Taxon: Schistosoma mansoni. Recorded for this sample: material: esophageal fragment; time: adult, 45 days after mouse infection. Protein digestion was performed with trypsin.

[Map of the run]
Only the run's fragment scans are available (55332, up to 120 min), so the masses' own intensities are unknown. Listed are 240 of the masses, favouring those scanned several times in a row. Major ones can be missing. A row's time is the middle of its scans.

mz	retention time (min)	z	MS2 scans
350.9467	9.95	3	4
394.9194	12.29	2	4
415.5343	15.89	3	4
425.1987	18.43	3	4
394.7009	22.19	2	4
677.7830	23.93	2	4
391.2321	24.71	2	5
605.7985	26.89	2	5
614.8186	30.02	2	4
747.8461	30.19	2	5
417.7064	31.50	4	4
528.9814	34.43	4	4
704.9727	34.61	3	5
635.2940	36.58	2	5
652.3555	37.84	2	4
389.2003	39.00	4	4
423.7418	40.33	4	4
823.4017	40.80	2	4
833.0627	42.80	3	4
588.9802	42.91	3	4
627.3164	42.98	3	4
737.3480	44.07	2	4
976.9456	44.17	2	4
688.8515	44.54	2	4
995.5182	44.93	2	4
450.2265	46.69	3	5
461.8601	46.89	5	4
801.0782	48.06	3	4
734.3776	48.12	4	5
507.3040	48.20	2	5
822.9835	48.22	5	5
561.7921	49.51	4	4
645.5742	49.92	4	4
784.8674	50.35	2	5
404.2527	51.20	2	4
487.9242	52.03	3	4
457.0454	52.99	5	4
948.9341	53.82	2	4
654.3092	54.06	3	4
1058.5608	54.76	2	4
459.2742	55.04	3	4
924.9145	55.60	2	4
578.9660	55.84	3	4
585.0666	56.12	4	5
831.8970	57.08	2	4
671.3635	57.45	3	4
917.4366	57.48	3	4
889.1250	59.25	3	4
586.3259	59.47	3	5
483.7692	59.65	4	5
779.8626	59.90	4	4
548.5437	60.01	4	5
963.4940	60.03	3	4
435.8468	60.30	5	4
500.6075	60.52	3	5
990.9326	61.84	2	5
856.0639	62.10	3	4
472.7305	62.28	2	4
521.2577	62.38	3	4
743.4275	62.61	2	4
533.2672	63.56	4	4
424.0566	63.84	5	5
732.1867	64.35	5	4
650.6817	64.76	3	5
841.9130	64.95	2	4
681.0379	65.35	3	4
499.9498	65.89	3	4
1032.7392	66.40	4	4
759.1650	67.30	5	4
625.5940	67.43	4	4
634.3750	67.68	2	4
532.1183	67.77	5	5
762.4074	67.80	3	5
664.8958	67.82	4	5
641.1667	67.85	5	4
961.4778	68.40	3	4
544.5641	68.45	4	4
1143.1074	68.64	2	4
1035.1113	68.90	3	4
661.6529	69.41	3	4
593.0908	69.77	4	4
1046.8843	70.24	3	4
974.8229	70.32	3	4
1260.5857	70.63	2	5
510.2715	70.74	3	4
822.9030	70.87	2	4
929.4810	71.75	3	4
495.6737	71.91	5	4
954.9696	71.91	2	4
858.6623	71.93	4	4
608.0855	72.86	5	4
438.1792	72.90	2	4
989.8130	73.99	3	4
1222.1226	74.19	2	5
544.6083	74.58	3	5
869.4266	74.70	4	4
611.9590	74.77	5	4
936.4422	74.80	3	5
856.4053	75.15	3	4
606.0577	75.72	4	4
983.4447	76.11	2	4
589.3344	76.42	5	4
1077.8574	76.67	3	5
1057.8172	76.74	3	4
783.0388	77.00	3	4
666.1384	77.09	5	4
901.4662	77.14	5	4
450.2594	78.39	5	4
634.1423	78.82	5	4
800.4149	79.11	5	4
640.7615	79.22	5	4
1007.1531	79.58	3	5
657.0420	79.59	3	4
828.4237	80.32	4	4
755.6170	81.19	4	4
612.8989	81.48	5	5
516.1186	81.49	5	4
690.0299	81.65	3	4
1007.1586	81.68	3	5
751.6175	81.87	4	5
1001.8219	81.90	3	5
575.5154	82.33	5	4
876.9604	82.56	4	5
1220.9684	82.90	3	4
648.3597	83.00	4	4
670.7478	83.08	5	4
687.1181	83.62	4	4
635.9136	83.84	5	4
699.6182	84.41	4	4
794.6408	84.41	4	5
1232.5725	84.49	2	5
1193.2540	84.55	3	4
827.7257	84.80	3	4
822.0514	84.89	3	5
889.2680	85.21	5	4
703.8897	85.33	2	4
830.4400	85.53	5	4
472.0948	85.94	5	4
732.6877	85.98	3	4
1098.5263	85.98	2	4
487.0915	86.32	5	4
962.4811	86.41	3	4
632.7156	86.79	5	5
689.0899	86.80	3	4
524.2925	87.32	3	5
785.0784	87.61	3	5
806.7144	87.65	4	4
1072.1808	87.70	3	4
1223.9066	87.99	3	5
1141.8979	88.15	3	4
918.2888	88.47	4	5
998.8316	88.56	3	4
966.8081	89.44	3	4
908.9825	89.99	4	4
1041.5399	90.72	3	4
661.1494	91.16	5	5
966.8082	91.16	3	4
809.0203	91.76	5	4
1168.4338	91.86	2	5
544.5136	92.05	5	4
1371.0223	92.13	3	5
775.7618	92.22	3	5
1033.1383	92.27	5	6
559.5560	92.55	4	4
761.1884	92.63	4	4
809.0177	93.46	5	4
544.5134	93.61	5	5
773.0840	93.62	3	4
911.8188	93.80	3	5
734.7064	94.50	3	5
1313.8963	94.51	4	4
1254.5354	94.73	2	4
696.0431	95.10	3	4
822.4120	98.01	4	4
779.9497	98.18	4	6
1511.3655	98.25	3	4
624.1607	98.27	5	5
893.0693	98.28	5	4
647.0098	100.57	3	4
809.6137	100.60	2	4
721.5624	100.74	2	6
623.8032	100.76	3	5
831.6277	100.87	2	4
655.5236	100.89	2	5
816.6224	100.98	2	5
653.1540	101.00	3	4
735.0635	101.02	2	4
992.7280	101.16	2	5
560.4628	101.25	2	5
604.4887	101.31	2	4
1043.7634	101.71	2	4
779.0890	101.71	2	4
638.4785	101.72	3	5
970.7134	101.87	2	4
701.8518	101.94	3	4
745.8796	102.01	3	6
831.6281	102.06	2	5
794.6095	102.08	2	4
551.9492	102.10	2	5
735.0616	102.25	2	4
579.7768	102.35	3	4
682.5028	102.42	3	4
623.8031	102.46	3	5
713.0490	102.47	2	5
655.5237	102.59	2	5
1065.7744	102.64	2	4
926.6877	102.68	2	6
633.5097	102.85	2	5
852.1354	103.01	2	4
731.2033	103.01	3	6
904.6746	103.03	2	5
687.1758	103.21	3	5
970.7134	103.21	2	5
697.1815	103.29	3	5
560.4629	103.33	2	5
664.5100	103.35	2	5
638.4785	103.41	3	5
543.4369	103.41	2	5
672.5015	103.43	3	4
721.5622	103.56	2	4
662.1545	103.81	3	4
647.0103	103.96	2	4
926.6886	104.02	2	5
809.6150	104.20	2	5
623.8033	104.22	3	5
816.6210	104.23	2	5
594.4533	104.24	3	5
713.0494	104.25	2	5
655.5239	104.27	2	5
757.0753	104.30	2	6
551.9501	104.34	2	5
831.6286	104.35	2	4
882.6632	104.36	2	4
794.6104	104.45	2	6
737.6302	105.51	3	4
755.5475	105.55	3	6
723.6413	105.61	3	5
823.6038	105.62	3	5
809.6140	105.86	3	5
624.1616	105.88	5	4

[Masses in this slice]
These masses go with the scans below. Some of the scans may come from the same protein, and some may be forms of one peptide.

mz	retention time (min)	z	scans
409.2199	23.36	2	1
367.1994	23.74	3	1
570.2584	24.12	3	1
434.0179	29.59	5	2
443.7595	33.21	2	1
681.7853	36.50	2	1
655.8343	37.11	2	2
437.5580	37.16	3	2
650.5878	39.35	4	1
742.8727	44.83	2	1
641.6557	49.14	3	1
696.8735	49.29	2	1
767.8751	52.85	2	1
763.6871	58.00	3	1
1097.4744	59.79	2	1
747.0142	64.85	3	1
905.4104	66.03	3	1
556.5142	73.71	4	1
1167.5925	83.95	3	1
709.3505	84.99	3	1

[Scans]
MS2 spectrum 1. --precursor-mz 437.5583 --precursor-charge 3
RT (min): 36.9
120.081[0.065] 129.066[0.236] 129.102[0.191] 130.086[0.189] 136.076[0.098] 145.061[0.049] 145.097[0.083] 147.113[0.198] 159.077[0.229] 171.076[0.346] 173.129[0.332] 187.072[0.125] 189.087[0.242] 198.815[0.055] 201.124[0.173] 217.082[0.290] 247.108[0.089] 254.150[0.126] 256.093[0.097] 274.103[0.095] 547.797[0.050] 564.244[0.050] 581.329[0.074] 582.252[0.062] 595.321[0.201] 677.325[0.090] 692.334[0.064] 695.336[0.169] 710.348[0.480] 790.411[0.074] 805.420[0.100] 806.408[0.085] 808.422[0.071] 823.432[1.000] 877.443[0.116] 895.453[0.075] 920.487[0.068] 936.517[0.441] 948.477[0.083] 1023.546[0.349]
What it could be:
- TDASLLDRYEK (confidence 99%)
Marked peaks:
129.102,y1-H2O
130.086,y1-NH3
136.076,imm Y
147.113,y1
159.077,int(AS)
173.129,int(SL-CO)
187.072,int(DA)
189.087,a2
201.124,int(SL)
217.082,b2
256.093,int(DAS-H2O)
274.103,int(DAS)
547.797,y9++
564.244,int(DRYE)
595.321,y4
692.334,y5-H2O
710.348,y5
805.420,y6-H2O
806.408,y6-NH3
823.432,y6
936.517,y7
1023.546,y8

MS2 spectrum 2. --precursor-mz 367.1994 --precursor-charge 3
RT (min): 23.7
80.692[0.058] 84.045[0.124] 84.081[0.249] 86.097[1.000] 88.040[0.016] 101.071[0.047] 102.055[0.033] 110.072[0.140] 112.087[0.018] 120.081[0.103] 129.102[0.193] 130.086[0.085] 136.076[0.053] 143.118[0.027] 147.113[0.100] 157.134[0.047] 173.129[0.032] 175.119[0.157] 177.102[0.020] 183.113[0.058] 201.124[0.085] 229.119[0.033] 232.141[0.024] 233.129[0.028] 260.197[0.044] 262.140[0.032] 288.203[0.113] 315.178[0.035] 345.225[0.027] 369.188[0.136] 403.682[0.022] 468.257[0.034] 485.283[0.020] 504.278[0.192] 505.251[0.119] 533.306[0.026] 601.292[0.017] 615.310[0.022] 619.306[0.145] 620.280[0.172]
What it could be:
- RPDVQSEIR (confidence 99%)
Marked peaks:
84.045,imm E-H2O
86.097,imm L/I
88.040,imm D
101.071,imm Q
102.055,imm E
112.087,imm R-NH3
175.119,y1
288.203,y2
369.188,b3
468.257,b4
504.278,y4
615.310,y5-NH3

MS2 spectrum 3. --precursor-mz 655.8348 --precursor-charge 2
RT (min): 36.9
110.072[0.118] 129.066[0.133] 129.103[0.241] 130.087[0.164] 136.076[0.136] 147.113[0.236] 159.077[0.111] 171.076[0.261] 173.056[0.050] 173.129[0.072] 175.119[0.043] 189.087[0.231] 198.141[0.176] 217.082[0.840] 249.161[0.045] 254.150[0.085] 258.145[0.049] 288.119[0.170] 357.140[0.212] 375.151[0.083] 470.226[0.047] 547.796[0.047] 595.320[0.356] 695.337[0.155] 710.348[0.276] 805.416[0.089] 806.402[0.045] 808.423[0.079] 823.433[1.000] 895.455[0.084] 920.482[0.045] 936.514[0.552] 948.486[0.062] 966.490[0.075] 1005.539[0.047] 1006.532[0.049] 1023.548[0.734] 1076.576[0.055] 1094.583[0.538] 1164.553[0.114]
The same neutral mass as scan 1, at another charge and at about the same time. The peaks in common include that scan's b2, y1, y4, y5, y6, y7, y8 and y9++.
What it could be:
- TDASLLDRYEK (confidence 99%)
Marked peaks:
129.103,y1-H2O
130.087,y1-NH3
136.076,imm Y
147.113,y1
159.077,int(AS)
189.087,a2
217.082,b2
258.145,y2-H2O
288.119,b3
357.140,b4-H2O
375.151,b4
470.226,b5-H2O
547.796,y9++
595.320,y4
710.348,y5
805.416,y6-H2O
806.402,y6-NH3
823.433,y6
936.514,y7
1005.539,y8-H2O
1023.548,y8
1076.576,y9-H2O
1094.583,y9
1164.553,b10

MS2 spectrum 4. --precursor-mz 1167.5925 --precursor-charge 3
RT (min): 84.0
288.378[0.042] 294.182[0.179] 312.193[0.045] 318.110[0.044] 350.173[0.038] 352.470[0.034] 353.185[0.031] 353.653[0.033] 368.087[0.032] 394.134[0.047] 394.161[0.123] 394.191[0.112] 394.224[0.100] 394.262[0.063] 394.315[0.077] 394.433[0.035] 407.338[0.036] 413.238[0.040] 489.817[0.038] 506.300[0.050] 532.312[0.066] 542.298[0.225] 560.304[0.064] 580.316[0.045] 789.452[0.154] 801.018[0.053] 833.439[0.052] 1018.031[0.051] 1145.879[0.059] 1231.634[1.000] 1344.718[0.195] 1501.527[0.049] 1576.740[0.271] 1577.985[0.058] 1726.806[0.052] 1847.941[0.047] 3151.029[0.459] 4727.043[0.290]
What it could be:
- TPLTFPLSSSNTKDYFENLLPMAVTEAVNTAK picked at isotope +1 (confidence 50%)
- TPLTFPLSSSN(deam)TKDYFENLLPMAVTEAVNTAK (confidence 30%)
- TPLTFPLSSSNTKDYFEN(deam)LLPMAVTEAVNTAK (confidence 5%)
Deamidation and a 13C precursor both add about 1 Da.
Marked peaks (first sequence):
294.182,b3-H2O
312.193,b3
413.238,b4
532.312,y5
542.298,b5-H2O
560.304,b5
833.439,y8
1231.634,y12
1344.718,y13
1847.941,y17

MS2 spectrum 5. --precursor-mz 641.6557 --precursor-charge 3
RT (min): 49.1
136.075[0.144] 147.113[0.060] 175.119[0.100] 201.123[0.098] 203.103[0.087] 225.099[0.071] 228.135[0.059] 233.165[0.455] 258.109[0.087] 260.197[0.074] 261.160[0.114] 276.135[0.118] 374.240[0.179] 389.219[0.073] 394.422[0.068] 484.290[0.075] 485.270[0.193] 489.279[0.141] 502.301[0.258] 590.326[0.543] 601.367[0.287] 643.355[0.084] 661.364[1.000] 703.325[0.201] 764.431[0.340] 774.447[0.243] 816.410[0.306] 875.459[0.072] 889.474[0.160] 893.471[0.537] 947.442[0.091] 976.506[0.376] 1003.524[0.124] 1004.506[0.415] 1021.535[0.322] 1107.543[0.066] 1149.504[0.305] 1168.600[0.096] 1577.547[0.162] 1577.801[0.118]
What it could be:
- TTEKNELMSDIATNISR (confidence 99%)
Marked peaks:
175.119,y1
201.123,int(IS)
203.103,b2
228.135,int(NI)
485.270,int(KNEL)
489.279,y4
590.326,y5
643.355,y6-H2O
661.364,y6
703.325,b6
774.447,y7
816.410,b7
889.474,y8
947.442,b8
976.506,y9
1107.543,y10
1149.504,b10

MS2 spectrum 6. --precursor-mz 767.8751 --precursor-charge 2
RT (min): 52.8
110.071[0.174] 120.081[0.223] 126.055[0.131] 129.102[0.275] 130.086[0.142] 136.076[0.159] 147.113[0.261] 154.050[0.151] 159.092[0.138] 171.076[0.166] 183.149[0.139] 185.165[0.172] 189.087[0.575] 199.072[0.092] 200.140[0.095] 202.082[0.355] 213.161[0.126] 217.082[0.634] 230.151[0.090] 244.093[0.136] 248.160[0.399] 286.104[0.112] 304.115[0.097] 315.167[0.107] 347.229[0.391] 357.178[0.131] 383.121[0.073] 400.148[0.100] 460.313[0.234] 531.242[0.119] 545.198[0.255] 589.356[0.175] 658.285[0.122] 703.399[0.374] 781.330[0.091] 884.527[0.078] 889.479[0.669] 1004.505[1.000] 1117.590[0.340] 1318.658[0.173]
What it could be:
- SESNLDWNEIVTK (confidence 99%)
Marked peaks:
129.102,y1-H2O
130.086,y1-NH3
147.113,y1
159.092,imm W
185.165,int(IV-CO)
189.087,a2
199.072,b2-H2O
202.082,int(SN)
213.161,int(IV)
217.082,b2
230.151,y2-H2O
244.093,int(NE)
248.160,y2
286.104,b3-H2O
304.115,b3
315.167,int(SNL)
347.229,y3
357.178,int(NEI)
400.148,b4-H2O
460.313,y4
531.242,b5
545.198,int(DWNE)
589.356,y5
703.399,y6
889.479,y7
1004.505,y8
1117.590,y9
1318.658,y11

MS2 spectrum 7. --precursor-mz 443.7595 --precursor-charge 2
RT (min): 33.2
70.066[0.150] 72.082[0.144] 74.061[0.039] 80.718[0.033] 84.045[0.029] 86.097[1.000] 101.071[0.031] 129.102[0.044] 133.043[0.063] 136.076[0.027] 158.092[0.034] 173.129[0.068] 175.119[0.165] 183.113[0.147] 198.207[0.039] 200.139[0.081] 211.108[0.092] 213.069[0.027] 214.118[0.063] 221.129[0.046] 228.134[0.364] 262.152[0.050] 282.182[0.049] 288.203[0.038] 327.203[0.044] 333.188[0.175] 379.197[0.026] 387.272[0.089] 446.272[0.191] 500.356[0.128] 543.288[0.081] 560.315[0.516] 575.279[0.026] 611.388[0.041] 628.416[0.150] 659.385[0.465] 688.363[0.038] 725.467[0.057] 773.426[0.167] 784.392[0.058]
What it could be:
- LNVNIASR (confidence 99%)
Marked peaks:
72.082,imm V
86.097,imm L/I
158.092,y1-NH3
175.119,y1
200.139,a2
211.108,b2-NH3
214.118,int(NV)
228.134,b2
262.152,y2
327.203,b3
333.188,y3
446.272,y4
543.288,y5-NH3
560.315,y5
659.385,y6
773.426,y7

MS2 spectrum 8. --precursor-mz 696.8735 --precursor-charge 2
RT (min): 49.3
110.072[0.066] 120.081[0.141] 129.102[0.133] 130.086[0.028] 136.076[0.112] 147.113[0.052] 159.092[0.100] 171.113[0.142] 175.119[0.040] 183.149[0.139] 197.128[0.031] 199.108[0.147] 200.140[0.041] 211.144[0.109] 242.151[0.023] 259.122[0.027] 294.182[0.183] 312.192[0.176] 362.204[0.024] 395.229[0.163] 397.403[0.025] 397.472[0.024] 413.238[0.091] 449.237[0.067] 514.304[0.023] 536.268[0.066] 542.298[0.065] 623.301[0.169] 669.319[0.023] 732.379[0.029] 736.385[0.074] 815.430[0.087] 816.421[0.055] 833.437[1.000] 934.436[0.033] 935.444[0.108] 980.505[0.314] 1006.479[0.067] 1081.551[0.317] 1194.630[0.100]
What it could be:
- TPLTFPLSSSNTK (confidence 99%)
Marked peaks:
120.081,imm F
129.102,y1-H2O
130.086,y1-NH3
147.113,y1
171.113,a2
183.149,int(PL-CO)
199.108,b2
211.144,int(PL)
294.182,b3-H2O
312.192,b3
362.204,y3
395.229,b4-H2O
413.238,b4
449.237,y4
536.268,y5
542.298,b5-H2O
623.301,y6
736.385,y7
815.430,y8-H2O
833.437,y8
980.505,y9
1081.551,y10
1194.630,y11

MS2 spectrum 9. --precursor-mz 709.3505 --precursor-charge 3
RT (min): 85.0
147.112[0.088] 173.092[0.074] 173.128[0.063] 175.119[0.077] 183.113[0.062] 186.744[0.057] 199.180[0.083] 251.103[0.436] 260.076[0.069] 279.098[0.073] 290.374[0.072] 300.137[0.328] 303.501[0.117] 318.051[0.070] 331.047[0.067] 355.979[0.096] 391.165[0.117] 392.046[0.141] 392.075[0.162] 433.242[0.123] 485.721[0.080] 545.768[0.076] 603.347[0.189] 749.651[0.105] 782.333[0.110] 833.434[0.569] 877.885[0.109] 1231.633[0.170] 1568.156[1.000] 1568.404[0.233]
What it could be:
- DYFENLLPMAVTEAVNTAK (confidence 90%)
Marked peaks:
147.112,y1
251.103,a2
279.098,b2
300.137,int(PMA)
433.242,y4
603.347,y6
782.333,b6
833.434,y8
1231.633,y12

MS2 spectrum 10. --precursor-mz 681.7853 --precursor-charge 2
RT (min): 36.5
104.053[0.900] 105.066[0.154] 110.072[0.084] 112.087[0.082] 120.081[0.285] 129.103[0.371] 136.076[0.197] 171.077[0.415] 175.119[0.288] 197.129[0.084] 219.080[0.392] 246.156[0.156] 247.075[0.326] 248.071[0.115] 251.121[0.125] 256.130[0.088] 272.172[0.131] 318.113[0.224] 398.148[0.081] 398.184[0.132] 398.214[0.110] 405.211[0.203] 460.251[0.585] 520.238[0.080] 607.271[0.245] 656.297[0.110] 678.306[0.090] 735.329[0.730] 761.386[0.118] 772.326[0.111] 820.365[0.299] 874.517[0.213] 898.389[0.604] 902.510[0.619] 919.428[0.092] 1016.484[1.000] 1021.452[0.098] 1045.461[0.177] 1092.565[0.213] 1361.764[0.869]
What it could be:
- ADMFYGASDGNSK (confidence 99%)
Marked peaks:
104.053,imm M
120.081,imm F
129.103,y1-H2O
136.076,imm Y
318.113,b3
405.211,y4
520.238,y5
607.271,y6
678.306,y7
735.329,y8
898.389,y9
1045.461,y10

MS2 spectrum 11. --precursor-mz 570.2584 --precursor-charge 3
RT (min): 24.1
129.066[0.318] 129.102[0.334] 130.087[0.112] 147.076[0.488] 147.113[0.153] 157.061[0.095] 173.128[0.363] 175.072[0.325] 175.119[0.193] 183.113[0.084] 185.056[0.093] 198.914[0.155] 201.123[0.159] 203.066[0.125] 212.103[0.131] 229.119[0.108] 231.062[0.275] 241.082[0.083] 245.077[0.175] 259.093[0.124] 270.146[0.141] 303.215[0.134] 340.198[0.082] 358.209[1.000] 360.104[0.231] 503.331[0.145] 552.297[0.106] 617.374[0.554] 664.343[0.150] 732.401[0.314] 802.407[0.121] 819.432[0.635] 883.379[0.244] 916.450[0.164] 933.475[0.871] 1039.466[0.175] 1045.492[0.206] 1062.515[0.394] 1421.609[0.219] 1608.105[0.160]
What it could be:
- SSLDDEENSDNSLRK (confidence 99%)
Marked peaks:
129.102,y1-H2O
130.087,y1-NH3
147.076,a2
147.113,y1
157.061,b2-H2O
173.128,int(SL-CO)
175.072,b2
183.113,int(SL-H2O)
185.056,int(SD-H2O)
201.123,int(SL)
203.066,int(SD)
229.119,int(LD)
231.062,int(DD)
241.082,int(EE-H2O)
245.077,int(DE)
259.093,int(EE)
270.146,b3-H2O
303.215,y2
360.104,int(DDE)
503.331,y4
617.374,y5
732.401,y6
802.407,y7-NH3
819.432,y7
916.450,y8-NH3
933.475,y8
1045.492,y9-NH3
1062.515,y9
1421.609,y12

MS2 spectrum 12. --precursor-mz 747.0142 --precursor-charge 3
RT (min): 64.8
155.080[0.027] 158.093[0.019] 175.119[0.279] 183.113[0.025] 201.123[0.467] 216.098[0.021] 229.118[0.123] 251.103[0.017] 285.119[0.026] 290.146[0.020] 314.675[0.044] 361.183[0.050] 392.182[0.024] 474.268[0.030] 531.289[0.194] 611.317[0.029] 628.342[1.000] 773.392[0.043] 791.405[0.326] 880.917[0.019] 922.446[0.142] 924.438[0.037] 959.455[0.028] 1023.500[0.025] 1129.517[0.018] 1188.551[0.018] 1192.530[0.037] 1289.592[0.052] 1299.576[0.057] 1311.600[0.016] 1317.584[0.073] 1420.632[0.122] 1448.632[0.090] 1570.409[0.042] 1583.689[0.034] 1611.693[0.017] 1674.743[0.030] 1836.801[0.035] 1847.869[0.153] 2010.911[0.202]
What it could be: none found

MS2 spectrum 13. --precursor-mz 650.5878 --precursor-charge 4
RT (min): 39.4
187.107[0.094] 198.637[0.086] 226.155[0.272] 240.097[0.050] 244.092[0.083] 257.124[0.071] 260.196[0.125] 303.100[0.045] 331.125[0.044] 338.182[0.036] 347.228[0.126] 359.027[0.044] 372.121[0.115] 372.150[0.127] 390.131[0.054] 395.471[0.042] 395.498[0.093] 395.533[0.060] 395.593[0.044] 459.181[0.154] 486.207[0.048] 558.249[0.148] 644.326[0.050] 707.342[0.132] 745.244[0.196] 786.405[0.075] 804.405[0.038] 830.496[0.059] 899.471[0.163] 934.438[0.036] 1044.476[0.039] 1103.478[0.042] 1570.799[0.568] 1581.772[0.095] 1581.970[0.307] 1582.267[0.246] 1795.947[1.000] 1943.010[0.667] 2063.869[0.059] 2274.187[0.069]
What it could be:
- VSDQQVFPKPSVPTRPEPSYANR (confidence 90%)
Marked peaks:
187.107,b2
226.155,int(PK)
244.092,int(DQ)
257.124,int(QQ)
331.125,int(SDQ)
372.150,int(DQQ)
459.181,int(SDQQ)
558.249,b5
644.326,y11++
707.342,y6
1570.799,y14
1795.947,y16
1943.010,y17

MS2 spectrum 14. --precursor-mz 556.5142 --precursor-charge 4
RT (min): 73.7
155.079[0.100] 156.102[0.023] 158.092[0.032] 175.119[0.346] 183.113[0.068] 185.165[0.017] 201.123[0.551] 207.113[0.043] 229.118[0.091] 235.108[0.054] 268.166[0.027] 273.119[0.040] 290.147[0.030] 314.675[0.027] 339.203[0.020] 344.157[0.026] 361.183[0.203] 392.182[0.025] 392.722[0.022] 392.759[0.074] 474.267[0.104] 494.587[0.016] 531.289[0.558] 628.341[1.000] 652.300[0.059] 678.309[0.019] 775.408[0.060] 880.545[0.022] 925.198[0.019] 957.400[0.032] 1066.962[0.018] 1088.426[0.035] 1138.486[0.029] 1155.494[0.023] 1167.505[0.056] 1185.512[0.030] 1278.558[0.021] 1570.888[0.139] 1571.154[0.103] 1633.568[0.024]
What it could be: none found

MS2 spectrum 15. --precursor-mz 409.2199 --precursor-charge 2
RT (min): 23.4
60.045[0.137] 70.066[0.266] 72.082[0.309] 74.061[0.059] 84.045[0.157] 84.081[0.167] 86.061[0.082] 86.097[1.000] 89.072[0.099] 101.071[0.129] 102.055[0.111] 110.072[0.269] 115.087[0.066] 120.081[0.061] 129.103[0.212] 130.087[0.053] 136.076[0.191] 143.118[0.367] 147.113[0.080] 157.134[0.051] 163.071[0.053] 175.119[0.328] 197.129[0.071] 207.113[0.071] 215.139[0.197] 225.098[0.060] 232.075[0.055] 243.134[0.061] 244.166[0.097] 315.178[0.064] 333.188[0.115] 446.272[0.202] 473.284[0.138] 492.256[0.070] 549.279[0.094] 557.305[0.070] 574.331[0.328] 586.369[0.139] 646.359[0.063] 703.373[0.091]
What it could be:
- HSFISAR (confidence 40%)
- something unlisted (confidence 60%)
Marked peaks:
60.045,imm S
86.097,imm L/I
110.072,imm H
120.081,imm F
175.119,y1
225.098,b2
315.178,y3-H2O
333.188,y3
446.272,y4

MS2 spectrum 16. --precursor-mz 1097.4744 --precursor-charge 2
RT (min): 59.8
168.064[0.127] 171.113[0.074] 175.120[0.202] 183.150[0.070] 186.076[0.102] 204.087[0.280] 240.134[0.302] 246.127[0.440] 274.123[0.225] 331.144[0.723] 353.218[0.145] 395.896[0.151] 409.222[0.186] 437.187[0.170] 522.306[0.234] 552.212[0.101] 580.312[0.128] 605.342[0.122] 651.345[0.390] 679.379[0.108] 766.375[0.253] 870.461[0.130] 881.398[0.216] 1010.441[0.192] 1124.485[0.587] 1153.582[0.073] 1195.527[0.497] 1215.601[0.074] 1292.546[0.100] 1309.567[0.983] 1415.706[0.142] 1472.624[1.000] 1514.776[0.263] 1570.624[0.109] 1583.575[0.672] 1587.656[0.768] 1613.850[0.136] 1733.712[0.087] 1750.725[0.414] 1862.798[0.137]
What it could be:
- AVC(cam)LYDYNANEDDELSFR (confidence 99%)
Marked peaks:
171.113,b2
175.120,y1
246.127,int(C(cam)L-CO)
274.123,int(C(cam)L)
331.144,b3
409.222,y3
437.187,int(C(cam)LY)
522.306,y4
552.212,int(C(cam)LYD)
651.345,y5
766.375,y6
881.398,y7
1010.441,y8
1124.485,y9
1195.527,y10
1292.546,y11-NH3
1309.567,y11
1472.624,y12
1570.624,y13-NH3
1587.656,y13
1733.712,y14-NH3
1750.725,y14

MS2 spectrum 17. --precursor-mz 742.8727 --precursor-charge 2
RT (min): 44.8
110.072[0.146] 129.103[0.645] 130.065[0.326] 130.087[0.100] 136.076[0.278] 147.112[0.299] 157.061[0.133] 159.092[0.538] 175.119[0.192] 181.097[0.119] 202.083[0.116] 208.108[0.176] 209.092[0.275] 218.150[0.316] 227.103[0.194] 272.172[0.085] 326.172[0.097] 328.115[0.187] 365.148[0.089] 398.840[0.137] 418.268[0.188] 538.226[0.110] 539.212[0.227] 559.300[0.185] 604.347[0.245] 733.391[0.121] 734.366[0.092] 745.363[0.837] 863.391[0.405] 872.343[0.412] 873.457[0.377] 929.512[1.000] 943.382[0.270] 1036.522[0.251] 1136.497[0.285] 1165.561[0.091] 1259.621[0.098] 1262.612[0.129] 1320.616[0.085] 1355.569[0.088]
What it could be:
- QPSNEPVEWSIAK (confidence 99%)
Marked peaks:
129.103,y1-H2O
130.087,y1-NH3
147.112,y1
159.092,imm W
202.083,int(SN)
208.108,b2-H2O
209.092,b2-NH3
218.150,y2
227.103,int(EP)
326.172,int(EPV)
418.268,y4
538.226,b5-H2O
539.212,b5-NH3
604.347,y5
733.391,y6
734.366,precursor-NH3++
863.391,b8-H2O
929.512,y8
1136.497,b10-H2O
1259.621,y11
1320.616,b12-H2O

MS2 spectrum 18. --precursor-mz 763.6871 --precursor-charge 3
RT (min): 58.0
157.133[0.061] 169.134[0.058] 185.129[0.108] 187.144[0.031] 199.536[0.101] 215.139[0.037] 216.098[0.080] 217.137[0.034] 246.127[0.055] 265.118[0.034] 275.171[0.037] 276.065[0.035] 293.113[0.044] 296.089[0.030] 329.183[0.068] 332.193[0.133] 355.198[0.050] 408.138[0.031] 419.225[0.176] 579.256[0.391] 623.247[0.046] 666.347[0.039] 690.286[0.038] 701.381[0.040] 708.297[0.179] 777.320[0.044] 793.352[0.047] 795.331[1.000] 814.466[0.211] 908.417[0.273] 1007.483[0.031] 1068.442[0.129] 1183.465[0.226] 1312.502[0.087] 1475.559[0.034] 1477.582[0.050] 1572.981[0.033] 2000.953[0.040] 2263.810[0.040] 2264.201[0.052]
What it could be:
- IASTLTNLYEDC(cam)LSEC(cam)SGGAK (confidence 99%)
Marked peaks:
157.133,a2
185.129,b2
187.144,int(TL-CO)
215.139,int(TL)
216.098,int(TN)
265.118,int(YE-CO)
275.171,y3
276.065,int(DC(cam))
293.113,int(YE)
329.183,int(LTN)
332.193,y4
355.198,b4-H2O
408.138,int(YED)
419.225,y5
579.256,y6
690.286,y7-H2O
701.381,b7
708.297,y7
777.320,y8-H2O
795.331,y8
814.466,b8
908.417,y9
1068.442,y10
1183.465,y11
1312.502,y12

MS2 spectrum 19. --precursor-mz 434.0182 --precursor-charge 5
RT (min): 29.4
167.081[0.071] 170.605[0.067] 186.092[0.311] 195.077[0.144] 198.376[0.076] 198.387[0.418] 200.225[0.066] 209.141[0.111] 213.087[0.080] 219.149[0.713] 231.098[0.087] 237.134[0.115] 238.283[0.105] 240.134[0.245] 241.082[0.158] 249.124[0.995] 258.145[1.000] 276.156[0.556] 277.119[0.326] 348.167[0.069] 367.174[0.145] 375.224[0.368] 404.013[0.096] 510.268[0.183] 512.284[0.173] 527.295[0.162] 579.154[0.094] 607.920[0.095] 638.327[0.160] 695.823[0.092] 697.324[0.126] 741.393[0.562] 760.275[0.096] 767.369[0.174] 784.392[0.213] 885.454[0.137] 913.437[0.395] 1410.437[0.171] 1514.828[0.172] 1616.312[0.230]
What it could be: not identified

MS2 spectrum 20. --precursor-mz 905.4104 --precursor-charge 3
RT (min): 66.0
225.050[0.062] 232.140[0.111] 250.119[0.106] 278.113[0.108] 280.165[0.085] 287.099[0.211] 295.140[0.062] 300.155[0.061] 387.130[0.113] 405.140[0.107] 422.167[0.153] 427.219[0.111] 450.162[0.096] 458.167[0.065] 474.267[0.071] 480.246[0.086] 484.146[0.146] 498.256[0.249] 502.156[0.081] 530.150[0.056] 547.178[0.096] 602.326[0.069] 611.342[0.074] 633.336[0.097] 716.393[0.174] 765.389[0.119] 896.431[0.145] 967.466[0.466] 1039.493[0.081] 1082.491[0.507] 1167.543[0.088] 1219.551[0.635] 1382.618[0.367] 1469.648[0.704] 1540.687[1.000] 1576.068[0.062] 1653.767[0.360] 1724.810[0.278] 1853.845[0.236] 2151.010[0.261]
What it could be:
- GDNYNPTVEAIASYHDAMYQLEGR (confidence 99%)
Marked peaks:
232.140,y2
250.119,int(NY-CO)
278.113,int(NY)
287.099,b3
300.155,int(VEA)
422.167,a4
427.219,int(PTVE)
450.162,b4
474.267,y4
498.256,int(PTVEA)
547.178,b5-NH3
602.326,y5
611.342,int(PTVEAI)
765.389,y6
896.431,y7
967.466,y8
1082.491,y9
1219.551,y10
1382.618,y11
1469.648,y12
1540.687,y13
1653.767,y14
1724.810,y15
1853.845,y16
2151.010,y19

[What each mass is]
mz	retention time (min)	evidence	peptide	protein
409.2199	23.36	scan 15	HSFISAR (only a guess)	Choline O-acetyltransferase (A0A3Q0KP43), if the peptide is right
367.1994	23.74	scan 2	RPDVQSEIR	Drebrin-like protein (A0A5K4F1H5)
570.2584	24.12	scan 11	SSLDDEENSDNSLRK	Putative programmed cell death 6-interacting protein (A0A3Q0KIV9)
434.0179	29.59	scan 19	unknown	-
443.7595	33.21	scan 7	LNVNIASR	Putative programmed cell death 6-interacting protein (A0A3Q0KIV9)
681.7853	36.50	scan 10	ADMFYGASDGNSK	Putative programmed cell death 6-interacting protein (A0A3Q0KIV9)
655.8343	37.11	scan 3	TDASLLDRYEK	Putative programmed cell death 6-interacting protein (A0A3Q0KIV9)
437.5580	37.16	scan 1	TDASLLDRYEK	Putative programmed cell death 6-interacting protein (A0A3Q0KIV9)
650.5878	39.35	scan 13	VSDQQVFPKPSVPTRPEPSYANR	Putative programmed cell death 6-interacting protein (A0A3Q0KIV9)
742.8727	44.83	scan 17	QPSNEPVEWSIAK	Choline O-acetyltransferase (A0A3Q0KP43)
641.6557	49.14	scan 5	TTEKNELMSDIATNISR	Putative programmed cell death 6-interacting protein (A0A3Q0KIV9)
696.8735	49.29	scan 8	TPLTFPLSSSNTK	Putative programmed cell death 6-interacting protein (A0A3Q0KIV9)
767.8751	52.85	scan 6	SESNLDWNEIVTK	Drebrin-like protein (A0A5K4F1H5)
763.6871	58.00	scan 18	IASTLTNLYEDC(cam)LSEC(cam)SGGAK	Putative programmed cell death 6-interacting protein (A0A3Q0KIV9)
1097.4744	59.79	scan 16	AVC(cam)LYDYNANEDDELSFR	Drebrin-like protein (A0A5K4F1H5)
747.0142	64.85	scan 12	unknown	-
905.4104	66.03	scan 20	GDNYNPTVEAIASYHDAMYQLEGR	Putative programmed cell death 6-interacting protein (A0A3Q0KIV9)
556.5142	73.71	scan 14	unknown	-
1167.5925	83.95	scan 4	TPLTFPLSSSNTKDYFENLLPMAVTEAVNTAK picked at isotope +1 (uncertain)	Putative programmed cell death 6-interacting protein (A0A3Q0KIV9)
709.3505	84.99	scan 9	DYFENLLPMAVTEAVNTAK	Putative programmed cell death 6-interacting protein (A0A3Q0KIV9)

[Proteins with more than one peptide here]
- Scans 1, 3, 4, 5, 7, 8, 9, 10, 11, 13, 18 and 20: 11 peptides of Putative programmed cell death 6-interacting protein (A0A3Q0KIV9). These scans cover residues 54-85, 203-223, 328-359, 444-458, 493-503, 627-639, 690-706 and 709-731 of its 854 residues.
- Scans 2, 6 and 16: 3 peptides of Drebrin-like protein (A0A5K4F1H5). These scans cover residues 113-125, 325-333 and 454-471 of its 508 residues.